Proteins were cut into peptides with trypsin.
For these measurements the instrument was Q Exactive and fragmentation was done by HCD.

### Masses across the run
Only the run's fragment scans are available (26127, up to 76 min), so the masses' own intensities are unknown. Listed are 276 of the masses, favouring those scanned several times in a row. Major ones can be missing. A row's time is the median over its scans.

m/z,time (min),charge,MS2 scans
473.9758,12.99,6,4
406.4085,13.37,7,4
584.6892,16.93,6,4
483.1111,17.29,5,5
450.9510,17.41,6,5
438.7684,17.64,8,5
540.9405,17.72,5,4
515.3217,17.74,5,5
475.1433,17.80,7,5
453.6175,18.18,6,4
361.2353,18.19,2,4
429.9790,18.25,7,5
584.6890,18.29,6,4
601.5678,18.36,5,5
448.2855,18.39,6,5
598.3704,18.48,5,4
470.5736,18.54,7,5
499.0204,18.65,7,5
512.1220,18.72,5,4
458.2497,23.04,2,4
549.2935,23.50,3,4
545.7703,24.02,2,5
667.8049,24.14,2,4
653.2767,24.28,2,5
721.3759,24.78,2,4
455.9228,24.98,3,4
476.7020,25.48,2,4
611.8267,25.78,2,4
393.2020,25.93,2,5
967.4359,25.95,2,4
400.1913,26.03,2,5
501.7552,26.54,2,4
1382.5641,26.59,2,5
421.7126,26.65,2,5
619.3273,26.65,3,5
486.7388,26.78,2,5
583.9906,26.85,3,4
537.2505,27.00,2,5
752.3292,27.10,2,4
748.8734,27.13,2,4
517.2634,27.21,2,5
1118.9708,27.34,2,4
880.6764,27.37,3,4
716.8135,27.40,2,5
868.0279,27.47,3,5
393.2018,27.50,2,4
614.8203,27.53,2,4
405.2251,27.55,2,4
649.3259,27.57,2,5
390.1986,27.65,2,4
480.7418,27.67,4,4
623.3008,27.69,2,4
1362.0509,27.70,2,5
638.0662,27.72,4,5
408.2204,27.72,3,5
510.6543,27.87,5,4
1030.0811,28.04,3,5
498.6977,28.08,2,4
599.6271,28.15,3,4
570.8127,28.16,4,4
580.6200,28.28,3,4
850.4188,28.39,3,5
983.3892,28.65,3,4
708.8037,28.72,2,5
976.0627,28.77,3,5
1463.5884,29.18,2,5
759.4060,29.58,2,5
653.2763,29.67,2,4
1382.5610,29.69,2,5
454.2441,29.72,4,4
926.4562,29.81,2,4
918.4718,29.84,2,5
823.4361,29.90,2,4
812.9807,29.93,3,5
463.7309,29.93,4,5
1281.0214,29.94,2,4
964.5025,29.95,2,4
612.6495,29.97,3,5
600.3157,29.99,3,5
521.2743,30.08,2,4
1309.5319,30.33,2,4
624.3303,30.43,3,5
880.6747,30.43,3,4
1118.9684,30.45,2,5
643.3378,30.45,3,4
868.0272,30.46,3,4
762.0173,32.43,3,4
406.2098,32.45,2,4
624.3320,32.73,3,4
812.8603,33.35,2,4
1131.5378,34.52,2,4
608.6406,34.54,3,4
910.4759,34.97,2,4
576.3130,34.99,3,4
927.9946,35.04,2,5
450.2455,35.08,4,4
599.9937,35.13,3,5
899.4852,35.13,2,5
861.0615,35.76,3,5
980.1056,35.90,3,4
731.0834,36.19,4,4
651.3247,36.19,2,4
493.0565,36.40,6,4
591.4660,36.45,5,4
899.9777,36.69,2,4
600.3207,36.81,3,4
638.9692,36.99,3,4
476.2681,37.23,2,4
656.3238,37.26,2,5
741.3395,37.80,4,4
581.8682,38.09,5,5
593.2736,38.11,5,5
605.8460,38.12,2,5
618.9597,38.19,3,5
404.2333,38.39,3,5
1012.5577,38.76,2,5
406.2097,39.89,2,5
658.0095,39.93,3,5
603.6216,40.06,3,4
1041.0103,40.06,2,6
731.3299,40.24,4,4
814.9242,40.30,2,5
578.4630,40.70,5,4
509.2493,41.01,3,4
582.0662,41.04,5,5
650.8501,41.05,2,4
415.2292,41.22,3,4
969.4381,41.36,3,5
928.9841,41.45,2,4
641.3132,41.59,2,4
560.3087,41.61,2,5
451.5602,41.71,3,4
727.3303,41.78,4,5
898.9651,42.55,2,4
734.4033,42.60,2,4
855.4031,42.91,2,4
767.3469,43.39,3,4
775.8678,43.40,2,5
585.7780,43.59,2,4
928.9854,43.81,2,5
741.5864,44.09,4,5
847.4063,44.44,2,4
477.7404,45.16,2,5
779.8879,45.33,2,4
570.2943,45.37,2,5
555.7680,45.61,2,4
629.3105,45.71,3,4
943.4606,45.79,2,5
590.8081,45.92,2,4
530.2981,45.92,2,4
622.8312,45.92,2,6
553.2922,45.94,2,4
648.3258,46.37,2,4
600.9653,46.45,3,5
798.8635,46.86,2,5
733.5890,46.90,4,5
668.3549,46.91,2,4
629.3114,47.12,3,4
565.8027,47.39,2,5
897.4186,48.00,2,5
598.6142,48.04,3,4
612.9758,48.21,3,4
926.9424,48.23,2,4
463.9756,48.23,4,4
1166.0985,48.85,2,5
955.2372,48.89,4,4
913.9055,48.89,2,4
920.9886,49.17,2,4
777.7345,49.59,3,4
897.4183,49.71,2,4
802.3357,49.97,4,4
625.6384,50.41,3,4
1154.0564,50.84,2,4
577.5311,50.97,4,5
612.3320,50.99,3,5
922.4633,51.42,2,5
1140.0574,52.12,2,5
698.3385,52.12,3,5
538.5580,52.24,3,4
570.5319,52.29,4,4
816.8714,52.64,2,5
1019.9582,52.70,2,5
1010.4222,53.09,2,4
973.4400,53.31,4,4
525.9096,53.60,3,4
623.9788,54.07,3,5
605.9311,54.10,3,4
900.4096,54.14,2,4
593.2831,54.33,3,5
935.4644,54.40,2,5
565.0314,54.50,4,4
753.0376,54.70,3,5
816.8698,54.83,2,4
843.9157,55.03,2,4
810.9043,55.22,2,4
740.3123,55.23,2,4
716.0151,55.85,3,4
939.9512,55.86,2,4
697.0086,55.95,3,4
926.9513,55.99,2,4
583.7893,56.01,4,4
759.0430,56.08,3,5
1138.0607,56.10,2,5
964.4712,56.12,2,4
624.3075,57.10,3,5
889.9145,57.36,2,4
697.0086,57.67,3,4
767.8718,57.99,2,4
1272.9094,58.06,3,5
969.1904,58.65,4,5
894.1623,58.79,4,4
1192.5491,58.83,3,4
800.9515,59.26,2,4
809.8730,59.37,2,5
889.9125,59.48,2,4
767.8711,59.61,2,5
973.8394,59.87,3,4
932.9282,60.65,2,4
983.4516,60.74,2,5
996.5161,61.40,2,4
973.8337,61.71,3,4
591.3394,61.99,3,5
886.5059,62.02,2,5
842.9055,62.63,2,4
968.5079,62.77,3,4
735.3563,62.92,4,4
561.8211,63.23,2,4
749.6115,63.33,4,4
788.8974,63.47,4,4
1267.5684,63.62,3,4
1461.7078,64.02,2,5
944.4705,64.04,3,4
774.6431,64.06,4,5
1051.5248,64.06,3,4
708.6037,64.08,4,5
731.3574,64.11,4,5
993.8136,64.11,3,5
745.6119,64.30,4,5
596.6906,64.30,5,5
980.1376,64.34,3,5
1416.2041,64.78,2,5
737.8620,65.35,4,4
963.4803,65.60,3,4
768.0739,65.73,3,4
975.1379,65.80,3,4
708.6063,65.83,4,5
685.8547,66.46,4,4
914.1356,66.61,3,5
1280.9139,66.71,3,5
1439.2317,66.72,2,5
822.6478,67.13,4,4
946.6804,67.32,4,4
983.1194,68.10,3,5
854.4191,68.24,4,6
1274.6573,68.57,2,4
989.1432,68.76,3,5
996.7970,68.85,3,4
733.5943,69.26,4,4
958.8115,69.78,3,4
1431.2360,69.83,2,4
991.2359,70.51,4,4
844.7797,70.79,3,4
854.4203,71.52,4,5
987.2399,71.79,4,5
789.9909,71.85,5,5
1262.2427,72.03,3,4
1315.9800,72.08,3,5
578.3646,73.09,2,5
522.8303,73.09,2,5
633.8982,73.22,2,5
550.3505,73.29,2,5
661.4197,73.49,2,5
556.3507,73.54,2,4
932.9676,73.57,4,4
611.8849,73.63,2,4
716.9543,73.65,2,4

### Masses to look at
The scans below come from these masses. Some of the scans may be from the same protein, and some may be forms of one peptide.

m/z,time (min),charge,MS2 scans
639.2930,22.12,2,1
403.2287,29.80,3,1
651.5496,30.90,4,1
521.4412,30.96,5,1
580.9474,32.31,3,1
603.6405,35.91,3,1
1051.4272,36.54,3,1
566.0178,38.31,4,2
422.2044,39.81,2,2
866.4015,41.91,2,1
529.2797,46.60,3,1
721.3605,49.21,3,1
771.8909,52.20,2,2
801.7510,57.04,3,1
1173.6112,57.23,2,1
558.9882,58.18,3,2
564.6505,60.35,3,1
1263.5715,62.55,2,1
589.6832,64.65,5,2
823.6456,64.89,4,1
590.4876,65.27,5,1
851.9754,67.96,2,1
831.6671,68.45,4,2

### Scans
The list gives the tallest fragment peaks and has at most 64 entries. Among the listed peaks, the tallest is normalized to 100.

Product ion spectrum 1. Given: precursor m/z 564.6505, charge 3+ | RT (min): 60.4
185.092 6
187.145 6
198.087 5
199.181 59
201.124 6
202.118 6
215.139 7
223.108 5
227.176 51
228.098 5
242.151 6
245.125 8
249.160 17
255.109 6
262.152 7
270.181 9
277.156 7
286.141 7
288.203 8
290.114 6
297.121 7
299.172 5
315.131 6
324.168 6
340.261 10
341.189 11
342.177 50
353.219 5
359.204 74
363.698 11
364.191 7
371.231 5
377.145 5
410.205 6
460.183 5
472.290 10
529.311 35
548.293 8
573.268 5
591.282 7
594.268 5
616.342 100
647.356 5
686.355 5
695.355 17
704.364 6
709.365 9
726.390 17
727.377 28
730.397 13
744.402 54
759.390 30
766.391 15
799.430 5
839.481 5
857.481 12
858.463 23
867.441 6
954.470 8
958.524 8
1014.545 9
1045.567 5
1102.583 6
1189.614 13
Proposed peptide: LLIYSGSTLQSGIPSR (very high)
Ions assigned:
y2+	262.152
y3+	359.204
y4+	472.290
y5+	529.311
y6+	616.342
y7+	744.402
y8+	857.481
y10+	1045.567
y11+	1102.583
y12+	1189.614
b2+	227.176
b3+	340.261
y2-NH3+	245.125
y3-H2O+	341.189
y3-NH3+	342.177
y7-H2O+	726.390
y7-NH3+	727.377
y7-H2O++	363.698
y7-NH3++	364.191
y8-H2O+	839.481
a2+	199.181
internal PS	185.092
internal TL-CO	187.145
internal TL	215.139
internal LQ	242.151
internal IY-CO	249.160
internal IY	277.156

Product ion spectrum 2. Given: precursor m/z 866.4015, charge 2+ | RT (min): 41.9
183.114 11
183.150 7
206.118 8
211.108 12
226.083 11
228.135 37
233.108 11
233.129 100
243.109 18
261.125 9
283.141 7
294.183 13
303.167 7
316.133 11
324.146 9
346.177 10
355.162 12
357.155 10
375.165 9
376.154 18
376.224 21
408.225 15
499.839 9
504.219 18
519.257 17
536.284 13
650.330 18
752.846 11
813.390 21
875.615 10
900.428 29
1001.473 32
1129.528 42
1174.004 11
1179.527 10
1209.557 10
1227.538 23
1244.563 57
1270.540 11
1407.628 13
Proposed peptide: INPYN(deam)GATSYNQNFK (very high)
Ions assigned:
y2+	294.183
y3+	408.225
y4+	536.284
y5+	650.330
y6+	813.390
y7+	900.428
y8+	1001.473
y10+	1129.528
y11+	1244.563
y12+	1407.628
y13++	752.846
b2+	228.135
y4-NH3+	519.257
y11-NH3+	1227.538
b2-NH3+	211.108
internal PY-CO	233.129
internal NQ	243.109
internal PY	261.125
internal NQN	357.155
internal NPY	375.165
internal PYN(deam)	376.154
internal NQNF	504.219

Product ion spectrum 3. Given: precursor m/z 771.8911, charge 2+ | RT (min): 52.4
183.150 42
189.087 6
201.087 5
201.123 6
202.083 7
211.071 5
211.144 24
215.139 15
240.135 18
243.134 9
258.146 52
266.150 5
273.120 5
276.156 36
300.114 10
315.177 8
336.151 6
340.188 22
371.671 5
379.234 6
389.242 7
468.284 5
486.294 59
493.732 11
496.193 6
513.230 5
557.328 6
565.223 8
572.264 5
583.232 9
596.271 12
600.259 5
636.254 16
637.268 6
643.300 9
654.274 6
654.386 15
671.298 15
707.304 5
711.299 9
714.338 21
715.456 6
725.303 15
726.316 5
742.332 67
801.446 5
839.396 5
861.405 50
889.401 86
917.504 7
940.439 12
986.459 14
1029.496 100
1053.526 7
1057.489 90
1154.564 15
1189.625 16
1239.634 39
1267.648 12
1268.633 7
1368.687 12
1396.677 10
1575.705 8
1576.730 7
Proposed peptide: C(pyrocam)RVNSAAFPAPIEK (moderate)
Ions assigned:
y2+	276.156
y3+	389.242
y4+	486.294
y5+	557.328
y6+	654.386
y7+	801.446
b2+	300.114
b4+	513.230
b5+	600.259
b6+	671.298
b7+	742.332
b7++	371.671
b8+	889.401
b9+	986.459
b9++	493.732
b10+	1057.489
b11+	1154.564
b12+	1267.648
b13+	1396.677
y2-H2O+	258.146
y4-H2O+	468.284
b4-NH3+	496.193
b5-NH3+	583.232
b6-NH3+	654.274
b7-NH3+	725.303
a5+	572.264
a6+	643.300
a7+	714.338
a8+	861.405
a10+	1029.496
a12+	1239.634
a13+	1368.687
internal PI-CO	183.150
internal NS	202.083
internal PI	211.144
internal IE-CO	215.139
internal IE	243.134
internal PAP	266.150
internal NSA	273.120
internal PIE	340.188
internal PAPI	379.234

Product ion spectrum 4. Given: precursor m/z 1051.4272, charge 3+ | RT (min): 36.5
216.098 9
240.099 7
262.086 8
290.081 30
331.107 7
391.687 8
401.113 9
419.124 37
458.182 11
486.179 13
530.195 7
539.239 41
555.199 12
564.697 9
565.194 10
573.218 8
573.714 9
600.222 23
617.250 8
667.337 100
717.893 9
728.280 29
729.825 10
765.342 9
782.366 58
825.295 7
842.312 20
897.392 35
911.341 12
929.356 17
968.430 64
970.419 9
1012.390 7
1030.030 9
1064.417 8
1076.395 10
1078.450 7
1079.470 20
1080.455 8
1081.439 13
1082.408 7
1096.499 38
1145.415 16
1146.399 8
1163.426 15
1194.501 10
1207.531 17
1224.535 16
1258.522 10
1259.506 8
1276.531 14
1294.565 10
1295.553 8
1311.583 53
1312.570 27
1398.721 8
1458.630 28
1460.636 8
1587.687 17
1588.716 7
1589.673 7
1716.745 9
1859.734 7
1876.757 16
Proposed peptide: STC(cam)HNQNSM(ox)SIC(cam)EEFSQQADDKGC(cam)FR (very high)
Ions assigned:
y4+	539.239
y5+	667.337
y6+	782.366
y6++	391.687
y7+	897.392
y8+	968.430
y9+	1096.499
y10+	1224.535
y11+	1311.583
y12+	1458.630
y12++	729.825
y13+	1587.687
y14+	1716.745
y15+	1876.757
b4+	486.179
b5+	600.222
b6+	728.280
b7+	842.312
b8+	929.356
b9+	1076.395
b10+	1163.426
y6-NH3+	765.342
y9-NH3+	1079.470
y10-NH3+	1207.531
y11-NH3+	1294.565
y15-NH3+	1859.734
b3-H2O+	331.107
b7-NH3+	825.295
b8-H2O+	911.341
b9-CH4SO+	1012.390
b9-NH3++	530.195
b10-H2O+	1145.415
b10-NH3+	1146.399
b10-H2O++	573.218
a4+	458.182
internal SQ	216.098
internal TC(cam)	262.086
internal C(cam)E	290.081
internal C(cam)EE-H2O	401.113
internal C(cam)EE	419.124

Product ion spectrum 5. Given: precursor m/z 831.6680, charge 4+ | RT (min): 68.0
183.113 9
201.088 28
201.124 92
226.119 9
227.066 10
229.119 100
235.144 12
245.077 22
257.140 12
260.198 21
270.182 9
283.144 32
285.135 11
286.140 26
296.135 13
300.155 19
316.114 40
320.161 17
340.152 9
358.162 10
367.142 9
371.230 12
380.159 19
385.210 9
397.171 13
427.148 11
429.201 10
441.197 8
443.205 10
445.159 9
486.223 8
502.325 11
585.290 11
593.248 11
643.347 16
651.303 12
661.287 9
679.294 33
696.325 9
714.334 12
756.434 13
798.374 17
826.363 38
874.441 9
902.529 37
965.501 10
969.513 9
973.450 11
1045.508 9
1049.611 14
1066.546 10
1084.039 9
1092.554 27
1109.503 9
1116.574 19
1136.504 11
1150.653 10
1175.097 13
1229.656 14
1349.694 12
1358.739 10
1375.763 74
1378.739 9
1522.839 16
Proposed peptide: AEDLAVYYC(cam)QQYYSYPRTFGGGTKLEIK with an M+3 precursor (high)
Ions assigned:
y2+	260.198
y4+	502.325
y9+	902.529
y10+	1049.611
y11+	1150.653
b2+	201.088
b3+	316.114
b4+	429.201
b18++	1136.504
y3-H2O+	371.230

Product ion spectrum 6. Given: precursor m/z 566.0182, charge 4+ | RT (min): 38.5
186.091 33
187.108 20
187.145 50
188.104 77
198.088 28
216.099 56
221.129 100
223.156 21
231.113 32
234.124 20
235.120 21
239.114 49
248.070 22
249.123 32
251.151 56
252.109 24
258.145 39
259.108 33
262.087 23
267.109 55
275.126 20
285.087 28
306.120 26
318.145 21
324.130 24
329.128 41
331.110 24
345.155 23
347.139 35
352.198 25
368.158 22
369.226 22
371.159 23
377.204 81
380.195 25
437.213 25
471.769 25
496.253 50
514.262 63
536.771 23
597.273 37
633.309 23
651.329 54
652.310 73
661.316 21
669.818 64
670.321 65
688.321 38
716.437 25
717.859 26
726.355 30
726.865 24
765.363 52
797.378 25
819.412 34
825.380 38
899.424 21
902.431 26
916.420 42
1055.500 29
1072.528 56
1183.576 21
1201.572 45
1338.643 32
Proposed peptide: NTFTC(cam)SVLHEGLHNHHTEK (very high)
Ions assigned:
y3+	377.204
y4+	514.262
y5+	651.329
y6+	765.363
y7+	902.431
y9+	1072.528
y9++	536.771
y10+	1201.572
y11+	1338.643
y11++	669.818
y12++	726.355
y14++	819.412
y15++	899.424
b2+	216.099
y2-H2O+	258.145
y4-H2O+	496.253
y4-NH3++	249.123
y5-H2O+	633.309
y9-NH3+	1055.500
y10-H2O+	1183.576
y11-NH3++	661.316
y12-NH3++	717.859
b2-H2O+	198.088
b3-H2O+	345.155
a2+	188.104
internal SV	187.108
internal LH-CO	223.156
internal HT	239.114
internal C(cam)S	248.070
internal LH	251.151
internal HN	252.109
internal TC(cam)	262.087
internal HE	267.109
internal HH	275.126
internal HEG-H2O	306.120
internal HEG	324.130
internal C(cam)SV-H2O	329.128
internal C(cam)SV	347.139
internal HTE	368.158
internal LHE	380.195
internal LHEG	437.213
y11++ 13C	670.321

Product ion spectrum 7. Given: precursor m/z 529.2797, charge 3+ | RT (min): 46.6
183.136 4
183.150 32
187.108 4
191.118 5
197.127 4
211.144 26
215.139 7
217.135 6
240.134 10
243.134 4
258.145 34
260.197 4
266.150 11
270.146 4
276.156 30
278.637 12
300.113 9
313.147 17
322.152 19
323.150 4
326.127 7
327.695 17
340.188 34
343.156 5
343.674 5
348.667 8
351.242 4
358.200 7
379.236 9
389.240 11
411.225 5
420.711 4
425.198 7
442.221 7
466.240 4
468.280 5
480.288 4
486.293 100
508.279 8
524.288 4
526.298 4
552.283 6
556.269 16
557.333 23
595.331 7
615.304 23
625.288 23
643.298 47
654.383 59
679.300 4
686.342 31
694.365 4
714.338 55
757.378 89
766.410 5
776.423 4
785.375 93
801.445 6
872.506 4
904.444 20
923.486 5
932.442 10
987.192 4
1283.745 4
Proposed peptide: (+26)-C(cam)RVNSAAFPAPIEK (high)
Ions assigned:
y2+	276.156
y3+	389.240
y4+	486.293
y5+	557.333
y6+	654.383
y6++	327.695
y7+	801.445
b2+	343.156
b3+	442.221
b4+	556.269
b4++	278.637
b5+	643.298
b5++	322.152
b6+	714.338
b7+	785.375
b8+	932.442
y2-H2O+	258.145
y4-H2O+	468.280
b2-NH3+	326.127
b3-NH3+	425.198
b5-H2O+	625.288
b5-H2O++	313.147
b6-H2O++	348.667
a5+	615.304
a6+	686.342
a7+	757.378
a8+	904.444
internal PI-CO	183.150
internal PI	211.144
internal IE-CO	215.139
internal IE	243.134
internal PAP	266.150
internal PIE	340.188
internal PAPI	379.236
internal APIE	411.225
internal PAPIE	508.279

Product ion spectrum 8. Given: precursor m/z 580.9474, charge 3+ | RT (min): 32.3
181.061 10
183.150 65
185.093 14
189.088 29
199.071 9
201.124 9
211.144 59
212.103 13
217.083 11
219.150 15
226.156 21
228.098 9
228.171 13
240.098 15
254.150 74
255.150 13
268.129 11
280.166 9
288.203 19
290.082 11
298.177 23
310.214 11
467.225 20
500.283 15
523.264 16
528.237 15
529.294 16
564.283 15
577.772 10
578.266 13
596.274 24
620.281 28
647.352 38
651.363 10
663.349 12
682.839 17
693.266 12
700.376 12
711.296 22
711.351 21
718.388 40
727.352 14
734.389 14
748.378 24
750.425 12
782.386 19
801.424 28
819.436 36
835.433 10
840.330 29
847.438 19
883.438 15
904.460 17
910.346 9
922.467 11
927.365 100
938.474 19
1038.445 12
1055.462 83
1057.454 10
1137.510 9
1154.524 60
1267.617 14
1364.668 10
Proposed peptide: TSTSPIVKSFNRN(deam)EC(cam) (moderate) / TSTSPIVKSFN(deam)RNEC(cam) (very low)
Ions assigned, assuming the first:
y5+	693.266
y6+	840.330
y7+	927.365
y8+	1055.462
y8++	528.237
y9+	1154.524
y9++	577.772
y10+	1267.617
y11+	1364.668
y11++	682.839
b2+	189.088
y2-H2O+	290.082
y7-NH3+	910.346
y8-NH3+	1038.445
y9-NH3+	1137.510
internal SPI-H2O	280.166
internal SPI	298.177
internal PIV	310.214

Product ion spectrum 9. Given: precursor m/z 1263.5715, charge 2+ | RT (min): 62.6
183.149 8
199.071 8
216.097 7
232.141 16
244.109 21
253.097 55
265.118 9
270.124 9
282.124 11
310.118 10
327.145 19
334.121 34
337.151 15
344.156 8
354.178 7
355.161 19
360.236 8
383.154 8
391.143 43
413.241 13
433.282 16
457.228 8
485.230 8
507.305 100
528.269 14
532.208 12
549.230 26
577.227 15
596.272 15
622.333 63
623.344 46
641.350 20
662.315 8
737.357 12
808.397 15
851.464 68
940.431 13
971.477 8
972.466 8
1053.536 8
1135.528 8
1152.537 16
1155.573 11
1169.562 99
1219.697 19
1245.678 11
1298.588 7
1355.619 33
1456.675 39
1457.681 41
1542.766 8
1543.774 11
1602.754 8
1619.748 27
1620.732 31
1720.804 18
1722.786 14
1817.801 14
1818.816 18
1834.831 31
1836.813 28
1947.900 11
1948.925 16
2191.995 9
Proposed peptide: WM(ox)GWINTYTGEPTYADDFKGR with an M+2 precursor (moderate) / W(ox)MGWINTYTGEPTYADDFKGR with an M+2 precursor (very low)
Ions assigned, assuming the first:
y2+	232.141
y3+	360.236
y4+	507.305
y5+	622.333
y6+	737.357
y7+	808.397
y8+	971.477
y10+	1169.562
y11+	1298.588
y12+	1355.619
y13+	1456.675
y14+	1619.748
y15+	1720.804
y16+	1834.831
y17+	1947.900
b2+	334.121
b3+	391.143
b4+	577.227
y10-NH3+	1152.537
y16-NH3+	1817.801
b2-CH4SO+	270.124
b3-CH4SO+	327.145
a4+	549.230
internal NT	216.097
internal GW	244.109
internal TY	265.118
y13+ 13C	1457.681
y16-NH3+ 13C	1818.816

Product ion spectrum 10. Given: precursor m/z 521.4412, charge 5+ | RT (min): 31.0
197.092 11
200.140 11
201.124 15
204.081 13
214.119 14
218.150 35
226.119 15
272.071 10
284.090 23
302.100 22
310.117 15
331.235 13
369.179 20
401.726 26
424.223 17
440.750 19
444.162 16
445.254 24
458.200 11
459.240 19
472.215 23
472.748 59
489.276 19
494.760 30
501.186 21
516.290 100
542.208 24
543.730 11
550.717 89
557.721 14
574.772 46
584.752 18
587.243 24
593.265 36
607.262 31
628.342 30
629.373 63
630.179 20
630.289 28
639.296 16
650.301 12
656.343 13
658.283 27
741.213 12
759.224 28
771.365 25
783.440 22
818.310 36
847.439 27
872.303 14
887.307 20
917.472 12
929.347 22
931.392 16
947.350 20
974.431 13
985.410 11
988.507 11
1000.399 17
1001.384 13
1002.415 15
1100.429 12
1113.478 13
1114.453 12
Proposed peptide: VNKEC(cam)C(cam)HGDLLEC(cam)ADDRAELAK (very high)
Ions assigned:
y2+	218.150
y3+	331.235
y7++	401.726
y8+	917.472
y8++	459.240
y9+	988.507
y9++	494.760
y10++	574.772
y11++	639.296
b2+	214.119
b8+	985.410
b9+	1100.429
b9++	550.717
b10++	607.262
y2-H2O+	200.140
y2-NH3+	201.124
y11-H2O++	630.289
b2-NH3+	197.092
b9-NH3++	542.208
internal ADD	302.100
internal HGD	310.117
internal ADDR	458.200
internal DRAE	472.215

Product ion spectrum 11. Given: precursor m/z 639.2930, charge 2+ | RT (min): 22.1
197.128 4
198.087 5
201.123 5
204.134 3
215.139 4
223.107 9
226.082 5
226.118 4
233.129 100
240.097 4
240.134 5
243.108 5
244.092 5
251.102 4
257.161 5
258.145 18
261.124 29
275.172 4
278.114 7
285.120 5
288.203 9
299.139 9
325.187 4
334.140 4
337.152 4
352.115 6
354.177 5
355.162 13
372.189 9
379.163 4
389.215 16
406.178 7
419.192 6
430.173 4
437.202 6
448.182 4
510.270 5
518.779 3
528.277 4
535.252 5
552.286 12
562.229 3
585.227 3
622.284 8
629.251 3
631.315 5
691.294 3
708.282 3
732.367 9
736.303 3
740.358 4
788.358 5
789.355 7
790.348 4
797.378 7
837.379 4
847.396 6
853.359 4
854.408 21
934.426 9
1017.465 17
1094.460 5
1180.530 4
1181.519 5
Proposed peptide: PYYGGTSYNQK (very high)
Ions assigned:
y2+	275.172
y3+	389.215
y6+	740.358
y7+	797.378
y8+	854.408
y9+	1017.465
y10+	1180.530
b2+	261.124
y2-H2O+	257.161
y2-NH3+	258.145
y3-NH3+	372.189
y4-NH3+	535.252
y5-NH3+	622.284
y8-NH3+	837.379
y8-NH3++	419.192
b3-H2O+	406.178
a2+	233.129
internal SY-CO	223.107
internal NQ	243.108
internal SY	251.102
internal YN	278.114
internal YGGT	379.163

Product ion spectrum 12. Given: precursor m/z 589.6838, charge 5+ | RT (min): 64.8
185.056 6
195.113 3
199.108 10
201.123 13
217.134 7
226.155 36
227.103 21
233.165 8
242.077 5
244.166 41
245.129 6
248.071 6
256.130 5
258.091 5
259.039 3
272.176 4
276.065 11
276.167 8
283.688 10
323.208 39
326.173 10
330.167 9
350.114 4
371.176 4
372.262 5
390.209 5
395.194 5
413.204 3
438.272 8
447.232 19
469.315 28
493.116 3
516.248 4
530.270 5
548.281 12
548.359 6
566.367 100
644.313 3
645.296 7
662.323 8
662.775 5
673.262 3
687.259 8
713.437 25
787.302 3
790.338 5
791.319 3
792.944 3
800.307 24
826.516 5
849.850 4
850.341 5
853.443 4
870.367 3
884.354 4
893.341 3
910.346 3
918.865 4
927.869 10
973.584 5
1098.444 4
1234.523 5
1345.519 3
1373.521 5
Proposed peptide: no reliable match

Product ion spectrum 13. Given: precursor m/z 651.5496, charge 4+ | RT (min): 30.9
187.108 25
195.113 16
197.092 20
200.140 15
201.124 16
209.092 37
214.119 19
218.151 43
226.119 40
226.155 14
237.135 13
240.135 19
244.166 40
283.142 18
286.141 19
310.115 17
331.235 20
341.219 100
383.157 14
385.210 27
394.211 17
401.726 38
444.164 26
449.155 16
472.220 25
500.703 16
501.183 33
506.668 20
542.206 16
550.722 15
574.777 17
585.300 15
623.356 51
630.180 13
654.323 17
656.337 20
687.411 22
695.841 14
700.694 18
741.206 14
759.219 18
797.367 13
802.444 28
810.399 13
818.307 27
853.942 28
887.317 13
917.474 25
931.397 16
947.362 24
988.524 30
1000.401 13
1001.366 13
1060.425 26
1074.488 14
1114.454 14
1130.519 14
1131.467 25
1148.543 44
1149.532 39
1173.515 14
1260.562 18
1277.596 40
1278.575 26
Same neutral mass as scan 10, in a different charge state and at about the same time. Shared peaks include scan 10's b2+, b9++, y2+, y3+, y7++, y8+, y9+ and y10++.
Proposed peptide: VNKEC(cam)C(cam)HGDLLEC(cam)ADDRAELAK (very high)
Ions assigned:
y2+	218.151
y3+	331.235
y6+	687.411
y7+	802.444
y7++	401.726
y8+	917.474
y9+	988.524
y10+	1148.543
y10++	574.777
y11+	1277.596
y12++	695.841
y19++	1131.467
y20+++	797.367
b2+	214.119
b9++	550.722
y2-H2O+	200.140
y2-NH3+	201.124
y10-H2O+	1130.519
y11-NH3+	1260.562
b2-NH3+	197.092
b9-NH3++	542.206
internal GDL	286.141
internal HGD	310.115
internal AELA	385.210
internal DRAE	472.220

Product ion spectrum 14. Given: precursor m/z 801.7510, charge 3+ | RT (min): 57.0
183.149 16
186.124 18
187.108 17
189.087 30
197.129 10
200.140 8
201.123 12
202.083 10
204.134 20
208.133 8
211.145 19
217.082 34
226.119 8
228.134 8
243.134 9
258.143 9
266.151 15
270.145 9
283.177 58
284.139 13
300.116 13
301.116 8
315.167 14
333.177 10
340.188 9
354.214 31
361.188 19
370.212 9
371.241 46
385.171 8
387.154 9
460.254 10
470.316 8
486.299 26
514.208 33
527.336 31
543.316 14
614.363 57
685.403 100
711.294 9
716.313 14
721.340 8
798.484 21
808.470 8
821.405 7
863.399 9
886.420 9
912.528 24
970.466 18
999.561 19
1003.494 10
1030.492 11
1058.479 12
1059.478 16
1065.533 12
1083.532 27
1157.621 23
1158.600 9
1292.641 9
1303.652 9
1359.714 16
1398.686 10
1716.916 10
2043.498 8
Proposed peptide: SETSPK(cam)PWIYGTSNLASGVPVR (moderate)
Ions assigned:
y3+	371.241
y3++	186.124
y4+	470.316
y5+	527.336
y6+	614.363
y7+	685.403
y8+	798.484
y9+	912.528
y10+	999.561
y12+	1157.621
y16+	1716.916
y21++	1158.600
b2+	217.082
b8+	970.466
b11+	1303.652
b20++	1065.533
y3-NH3+	354.214
b3-H2O+	300.116
b4-H2O+	387.154
a2+	189.087
internal VP	197.129
internal NL-CO	200.140
internal SN	202.083
internal NL	228.134
internal PK(cam)	283.177
internal PW	284.139
internal SNL	315.167
internal SPK(cam)	370.212

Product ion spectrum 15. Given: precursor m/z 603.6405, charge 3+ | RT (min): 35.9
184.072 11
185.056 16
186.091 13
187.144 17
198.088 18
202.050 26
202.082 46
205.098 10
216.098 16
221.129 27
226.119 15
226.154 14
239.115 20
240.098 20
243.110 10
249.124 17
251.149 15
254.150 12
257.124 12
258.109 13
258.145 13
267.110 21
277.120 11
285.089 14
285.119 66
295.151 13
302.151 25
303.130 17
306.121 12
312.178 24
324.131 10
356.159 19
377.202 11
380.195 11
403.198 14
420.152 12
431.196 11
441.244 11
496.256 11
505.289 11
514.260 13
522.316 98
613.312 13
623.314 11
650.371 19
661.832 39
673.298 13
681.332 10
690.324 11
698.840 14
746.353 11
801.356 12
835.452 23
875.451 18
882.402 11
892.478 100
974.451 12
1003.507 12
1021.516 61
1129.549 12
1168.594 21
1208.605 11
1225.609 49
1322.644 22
Proposed peptide: SGGTIAPGFEGGQQPLHR (very high)
Ions assigned:
y2+	312.178
y4+	522.316
y5+	650.371
y7+	835.452
y8+	892.478
y9+	1021.516
y10+	1168.594
y11+	1225.609
y11++	613.312
y12+	1322.644
y12++	661.832
b3+	202.082
b4+	303.130
b11+	974.451
y2-NH3+	295.151
y4-NH3+	505.289
y8-NH3+	875.451
y9-H2O+	1003.507
b3-H2O+	184.072
b4-H2O+	285.119
b8-H2O+	623.314
internal GGT-H2O	198.088
internal GF	205.098
internal GGT	216.098
internal QP	226.119
internal GGQ	243.110
internal FE-CO	249.124
internal LH	251.149
internal QQ	257.124
internal FE	277.120
internal PGF	302.151
internal PGFE	431.196

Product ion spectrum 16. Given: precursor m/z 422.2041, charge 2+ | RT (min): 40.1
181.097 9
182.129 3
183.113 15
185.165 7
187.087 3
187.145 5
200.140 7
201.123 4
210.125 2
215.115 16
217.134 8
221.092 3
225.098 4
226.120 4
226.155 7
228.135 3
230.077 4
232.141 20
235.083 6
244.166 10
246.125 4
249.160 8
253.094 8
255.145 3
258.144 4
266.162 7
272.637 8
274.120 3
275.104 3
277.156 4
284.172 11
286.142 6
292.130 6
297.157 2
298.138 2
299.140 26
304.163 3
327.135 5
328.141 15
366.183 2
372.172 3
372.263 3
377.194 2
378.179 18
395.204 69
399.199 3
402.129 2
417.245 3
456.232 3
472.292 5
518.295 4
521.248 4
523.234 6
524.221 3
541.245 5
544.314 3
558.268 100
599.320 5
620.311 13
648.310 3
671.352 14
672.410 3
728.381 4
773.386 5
Proposed peptide: LGDYYGR (low)
Ions assigned:
y2+	232.141
y3+	395.204
y4+	558.268
b3+	286.142
y2-NH3+	215.115
y3-H2O+	377.194
y3-NH3+	378.179
y4-NH3+	541.245
y5-H2O++	328.141
a3+	258.144
internal YG	221.092
internal YY-CO	299.140
internal YY	327.135

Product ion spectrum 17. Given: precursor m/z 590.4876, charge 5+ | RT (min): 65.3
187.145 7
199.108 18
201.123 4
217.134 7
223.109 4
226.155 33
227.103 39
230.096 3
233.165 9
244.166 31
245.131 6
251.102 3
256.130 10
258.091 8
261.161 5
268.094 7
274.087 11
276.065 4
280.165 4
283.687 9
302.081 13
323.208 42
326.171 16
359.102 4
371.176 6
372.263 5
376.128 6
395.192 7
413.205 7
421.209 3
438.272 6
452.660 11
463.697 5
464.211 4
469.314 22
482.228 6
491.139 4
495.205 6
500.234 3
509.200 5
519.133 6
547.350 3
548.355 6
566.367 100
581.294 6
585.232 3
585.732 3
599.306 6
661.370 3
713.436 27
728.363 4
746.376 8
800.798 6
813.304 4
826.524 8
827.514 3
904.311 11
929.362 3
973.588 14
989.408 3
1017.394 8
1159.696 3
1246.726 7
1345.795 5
Proposed peptide: (+26)-DC(cam)GC(cam)KPC(cam)IC(cam)TVPEVSSVFIFPPKPK (high)
Ions assigned:
y2+	244.166
y3+	372.263
y4+	469.314
y5+	566.367
y5++	283.687
y6+	713.436
y7+	826.524
y8+	973.588
y10+	1159.696
y11+	1246.726
y12+	1345.795
b2+	302.081
b3+	359.102
b4+	519.133
b7+	904.311
b7++	452.660
b8+	1017.394
b8++	509.200
y2-H2O+	226.155
a2+	274.087
a4+	491.139
a8+	989.408
internal PE-CO	199.108
internal TV	201.123
internal FP-CO	217.134
internal PE	227.103
internal PC(cam)-CO	230.096
internal FI-CO	233.165
internal FP	245.131
internal PC(cam)	258.091
internal FI	261.161
internal PPK	323.208
internal VPE	326.171
internal PC(cam)I	371.176
internal PEVS	413.205
internal SSVF	421.209
internal PEVSS	500.234
internal PEVSSV	599.306

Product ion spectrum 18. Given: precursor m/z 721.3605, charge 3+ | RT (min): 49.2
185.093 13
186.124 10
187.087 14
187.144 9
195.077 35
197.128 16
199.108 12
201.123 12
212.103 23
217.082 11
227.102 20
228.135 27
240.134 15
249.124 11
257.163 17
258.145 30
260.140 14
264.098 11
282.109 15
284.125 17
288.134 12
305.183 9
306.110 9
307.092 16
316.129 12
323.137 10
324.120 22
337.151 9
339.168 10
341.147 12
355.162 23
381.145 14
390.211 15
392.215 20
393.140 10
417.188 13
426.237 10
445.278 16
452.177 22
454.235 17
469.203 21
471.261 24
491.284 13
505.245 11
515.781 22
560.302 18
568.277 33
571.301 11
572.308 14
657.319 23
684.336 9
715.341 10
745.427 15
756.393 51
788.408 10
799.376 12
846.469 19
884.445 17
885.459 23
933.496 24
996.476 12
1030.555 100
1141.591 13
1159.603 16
Proposed peptide: NPEGAVFTWEPSTGKDAVQK with an M+1 precursor (high)
Ions assigned:
y4+	445.278
y5+	560.302
y7+	745.427
y8+	846.469
y9+	933.496
y10+	1030.555
y10++	515.781
y11+	1159.603
b2+	212.103
b3+	341.147
b5+	469.203
b6+	568.277
b7+	715.341
y2-H2O+	257.163
y2-NH3+	258.145
y11-H2O+	1141.591
y11-H2O++	571.301
b2-NH3+	195.077
b3-H2O+	323.137
b3-NH3+	324.120
b4-NH3+	381.145
b5-NH3+	452.177
internal PS	185.093
internal GK	186.124
internal PE-CO	199.108
internal PE	227.102
internal VQ	228.135
internal FT	249.124
internal TW-CO	260.140
internal PEG	284.125
internal TW	288.134
internal WE	316.129
internal PEGA	355.162

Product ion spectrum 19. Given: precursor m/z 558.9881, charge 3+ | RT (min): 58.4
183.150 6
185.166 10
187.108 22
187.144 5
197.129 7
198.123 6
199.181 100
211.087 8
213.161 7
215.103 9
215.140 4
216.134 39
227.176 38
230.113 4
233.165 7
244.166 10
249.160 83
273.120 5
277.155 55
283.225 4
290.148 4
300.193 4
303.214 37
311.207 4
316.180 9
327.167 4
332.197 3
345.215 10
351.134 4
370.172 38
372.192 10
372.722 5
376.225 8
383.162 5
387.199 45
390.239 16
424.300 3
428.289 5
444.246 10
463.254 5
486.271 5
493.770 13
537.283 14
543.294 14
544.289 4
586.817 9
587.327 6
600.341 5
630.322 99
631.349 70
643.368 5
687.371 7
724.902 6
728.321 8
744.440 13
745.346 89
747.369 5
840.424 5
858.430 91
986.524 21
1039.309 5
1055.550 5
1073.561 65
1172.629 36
Proposed peptide: LIYLVSKLDSGVPDR (very high)
Ions assigned:
y2+	290.148
y3+	387.199
y4+	486.271
y5+	543.294
y6+	630.322
y7+	745.346
y8+	858.430
y9+	986.524
y9++	493.770
y10+	1073.561
y10++	537.283
y11+	1172.629
y11++	586.817
y12++	643.368
y13++	724.902
b2+	227.176
b3+	390.239
y2-NH3+	273.120
y3-NH3+	370.172
y7-NH3+	728.321
y8-H2O+	840.424
y10-H2O+	1055.550
a2+	199.181
internal LV-CO	185.166
internal VS	187.108
internal VP	197.129
internal SK-H2O	198.123
internal LV	213.161
internal SK	216.134
internal IY-CO	249.160
internal IY	277.155
internal LVS	300.193
internal YLV	376.225
internal LVSK	428.289
internal SKLD	444.246
internal YLVS	463.254

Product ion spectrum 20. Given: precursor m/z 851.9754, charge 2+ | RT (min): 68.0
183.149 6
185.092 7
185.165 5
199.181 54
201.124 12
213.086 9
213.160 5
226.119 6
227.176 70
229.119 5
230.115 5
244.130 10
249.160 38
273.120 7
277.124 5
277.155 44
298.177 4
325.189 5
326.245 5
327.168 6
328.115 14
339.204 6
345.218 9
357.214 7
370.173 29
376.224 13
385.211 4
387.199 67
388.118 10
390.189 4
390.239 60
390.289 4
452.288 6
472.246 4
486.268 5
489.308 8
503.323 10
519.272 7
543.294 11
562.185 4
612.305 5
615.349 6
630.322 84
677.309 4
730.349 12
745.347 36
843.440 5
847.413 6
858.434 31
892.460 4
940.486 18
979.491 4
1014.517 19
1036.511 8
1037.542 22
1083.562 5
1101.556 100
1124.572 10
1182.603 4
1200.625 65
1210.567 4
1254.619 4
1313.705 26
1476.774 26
Against scan 19, this peptide measures about 27.99 Da heavier. The peaks in common include that scan's b2+, b3+, y3+, y4+, y5+, y6+, y7+ and y8+. Moved by the same mass: scan 19's y9+ to 1014.517, y10+ to 1101.556, y11+ to 1200.625.
Proposed peptide: LIYLVSK(fo)LDSGVPDR (high)
Ions assigned:
y3+	387.199
y4+	486.268
y5+	543.294
y6+	630.322
y7+	745.347
y8+	858.434
y9+	1014.517
y10+	1101.556
y11+	1200.625
y12+	1313.705
y13+	1476.774
b2+	227.176
b3+	390.239
b4+	503.323
y2-NH3+	273.120
y3-NH3+	370.173
y11-H2O+	1182.603
a2+	199.181
internal PD-CO	185.092
internal LV-CO	185.165
internal LD-CO	201.124
internal PD	213.086
internal LV	213.160
internal SK(fo)-H2O	226.119
internal LD	229.119
internal SK(fo)	244.130
internal IY-CO	249.160
internal IY	277.155
internal SK(fo)L-H2O	339.204
internal SK(fo)L	357.214
internal YLV	376.224
internal K(fo)LD	385.211
internal IYLV	489.308

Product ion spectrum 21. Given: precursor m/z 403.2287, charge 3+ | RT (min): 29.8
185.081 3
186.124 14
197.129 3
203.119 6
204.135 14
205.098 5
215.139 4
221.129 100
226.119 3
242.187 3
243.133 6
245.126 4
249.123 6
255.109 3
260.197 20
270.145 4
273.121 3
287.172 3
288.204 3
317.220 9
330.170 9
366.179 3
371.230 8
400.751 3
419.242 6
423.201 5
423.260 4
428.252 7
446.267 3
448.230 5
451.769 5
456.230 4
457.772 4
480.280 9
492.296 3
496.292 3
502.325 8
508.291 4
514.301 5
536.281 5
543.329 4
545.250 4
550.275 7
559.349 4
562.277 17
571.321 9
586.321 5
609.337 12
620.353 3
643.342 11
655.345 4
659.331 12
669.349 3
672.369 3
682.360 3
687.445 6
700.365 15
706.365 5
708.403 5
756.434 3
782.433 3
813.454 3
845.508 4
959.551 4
Proposed peptide: no confident match

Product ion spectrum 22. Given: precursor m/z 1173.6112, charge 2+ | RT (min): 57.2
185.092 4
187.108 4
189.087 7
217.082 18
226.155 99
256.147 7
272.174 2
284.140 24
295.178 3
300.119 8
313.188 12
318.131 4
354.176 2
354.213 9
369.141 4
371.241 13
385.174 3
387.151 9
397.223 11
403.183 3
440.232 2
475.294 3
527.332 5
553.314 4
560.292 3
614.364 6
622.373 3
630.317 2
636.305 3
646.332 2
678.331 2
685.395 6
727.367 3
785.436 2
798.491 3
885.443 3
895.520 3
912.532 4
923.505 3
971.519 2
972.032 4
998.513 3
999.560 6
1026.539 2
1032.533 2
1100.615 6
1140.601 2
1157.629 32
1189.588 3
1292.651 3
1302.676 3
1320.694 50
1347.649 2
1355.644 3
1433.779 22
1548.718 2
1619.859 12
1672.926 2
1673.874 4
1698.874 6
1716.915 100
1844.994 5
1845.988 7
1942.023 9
Proposed peptide: SETSPKPWIYGTSNLASGVPVR (very high)
Ions assigned:
y3+	371.241
y5+	527.332
y6+	614.364
y7+	685.395
y8+	798.491
y9+	912.532
y10+	999.560
y11+	1100.615
y12+	1157.629
y13+	1320.694
y14+	1433.779
y15+	1619.859
y16+	1716.915
y17+	1844.994
y18+	1942.023
y18++	971.519
b2+	217.082
b3+	318.131
b6+	630.317
b7+	727.367
b9+	1026.539
b10+	1189.588
b12+	1347.649
b14+	1548.718
y3-NH3+	354.213
y12-NH3+	1140.601
y13-H2O+	1302.676
y16-H2O+	1698.874
b3-H2O+	300.119
b4-H2O+	387.151
a2+	189.087
internal SP	185.092
internal PK	226.155
internal PW-CO	256.147
internal PW	284.140
internal SPK-H2O	295.178
internal SPK	313.188
internal PWI	397.223
internal PWIY	560.292
internal PKPWI	622.373
internal PKPWIY	785.436
y17+ 13C	1845.988

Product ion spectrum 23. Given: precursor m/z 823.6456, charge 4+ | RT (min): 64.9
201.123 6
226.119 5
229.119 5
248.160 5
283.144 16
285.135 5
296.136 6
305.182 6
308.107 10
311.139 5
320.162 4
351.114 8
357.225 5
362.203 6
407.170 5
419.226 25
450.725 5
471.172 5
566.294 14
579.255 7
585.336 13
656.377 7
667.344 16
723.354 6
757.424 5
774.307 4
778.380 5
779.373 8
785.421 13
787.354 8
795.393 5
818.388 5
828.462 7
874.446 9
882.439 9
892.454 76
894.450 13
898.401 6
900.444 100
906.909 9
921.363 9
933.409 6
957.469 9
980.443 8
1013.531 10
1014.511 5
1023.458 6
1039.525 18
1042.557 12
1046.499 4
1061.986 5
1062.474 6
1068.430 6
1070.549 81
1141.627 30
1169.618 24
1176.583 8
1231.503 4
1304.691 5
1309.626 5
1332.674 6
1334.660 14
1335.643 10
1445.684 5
Proposed peptide: ISRMEAEDLGIYFC(cam)SQTTHVPWTFGGGTK with an M+3 precursor (high)
Ions assigned:
y2+	248.160
y3+	305.182
y4+	362.203
y5+	419.226
y6+	566.294
y7+	667.344
b2+	201.123
b3+	357.225
p-H2O++++	818.388

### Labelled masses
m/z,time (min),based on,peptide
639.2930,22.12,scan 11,PYYGGTSYNQK
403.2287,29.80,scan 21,unlabelled
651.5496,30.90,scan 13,VNKEC(cam)C(cam)HGDLLEC(cam)ADDRAELAK
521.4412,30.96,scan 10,VNKEC(cam)C(cam)HGDLLEC(cam)ADDRAELAK
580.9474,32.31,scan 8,TSTSPIVKSFNRN(deam)EC(cam) (site uncertain)
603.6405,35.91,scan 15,SGGTIAPGFEGGQQPLHR
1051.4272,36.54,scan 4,STC(cam)HNQNSM(ox)SIC(cam)EEFSQQADDKGC(cam)FR
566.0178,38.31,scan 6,NTFTC(cam)SVLHEGLHNHHTEK
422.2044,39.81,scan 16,LGDYYGR (uncertain)
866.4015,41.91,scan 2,INPYN(deam)GATSYNQNFK
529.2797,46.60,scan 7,(+26)-C(cam)RVNSAAFPAPIEK
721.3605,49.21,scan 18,NPEGAVFTWEPSTGKDAVQK with an M+1 precursor
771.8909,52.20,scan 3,C(pyrocam)RVNSAAFPAPIEK (uncertain)
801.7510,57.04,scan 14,SETSPK(cam)PWIYGTSNLASGVPVR (uncertain)
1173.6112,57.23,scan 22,SETSPKPWIYGTSNLASGVPVR
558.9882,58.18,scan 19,LIYLVSKLDSGVPDR
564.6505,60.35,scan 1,LLIYSGSTLQSGIPSR
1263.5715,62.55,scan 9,WM(ox)GWINTYTGEPTYADDFKGR with an M+2 precursor (site uncertain)
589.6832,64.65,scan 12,unlabelled
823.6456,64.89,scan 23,ISRMEAEDLGIYFC(cam)SQTTHVPWTFGGGTK with an M+3 precursor
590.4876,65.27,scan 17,(+26)-DC(cam)GC(cam)KPC(cam)IC(cam)TVPEVSSVFIFPPKPK
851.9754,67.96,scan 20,LIYLVSK(fo)LDSGVPDR
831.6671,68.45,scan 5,AEDLAVYYC(cam)QQYYSYPRTFGGGTKLEIK with an M+3 precursor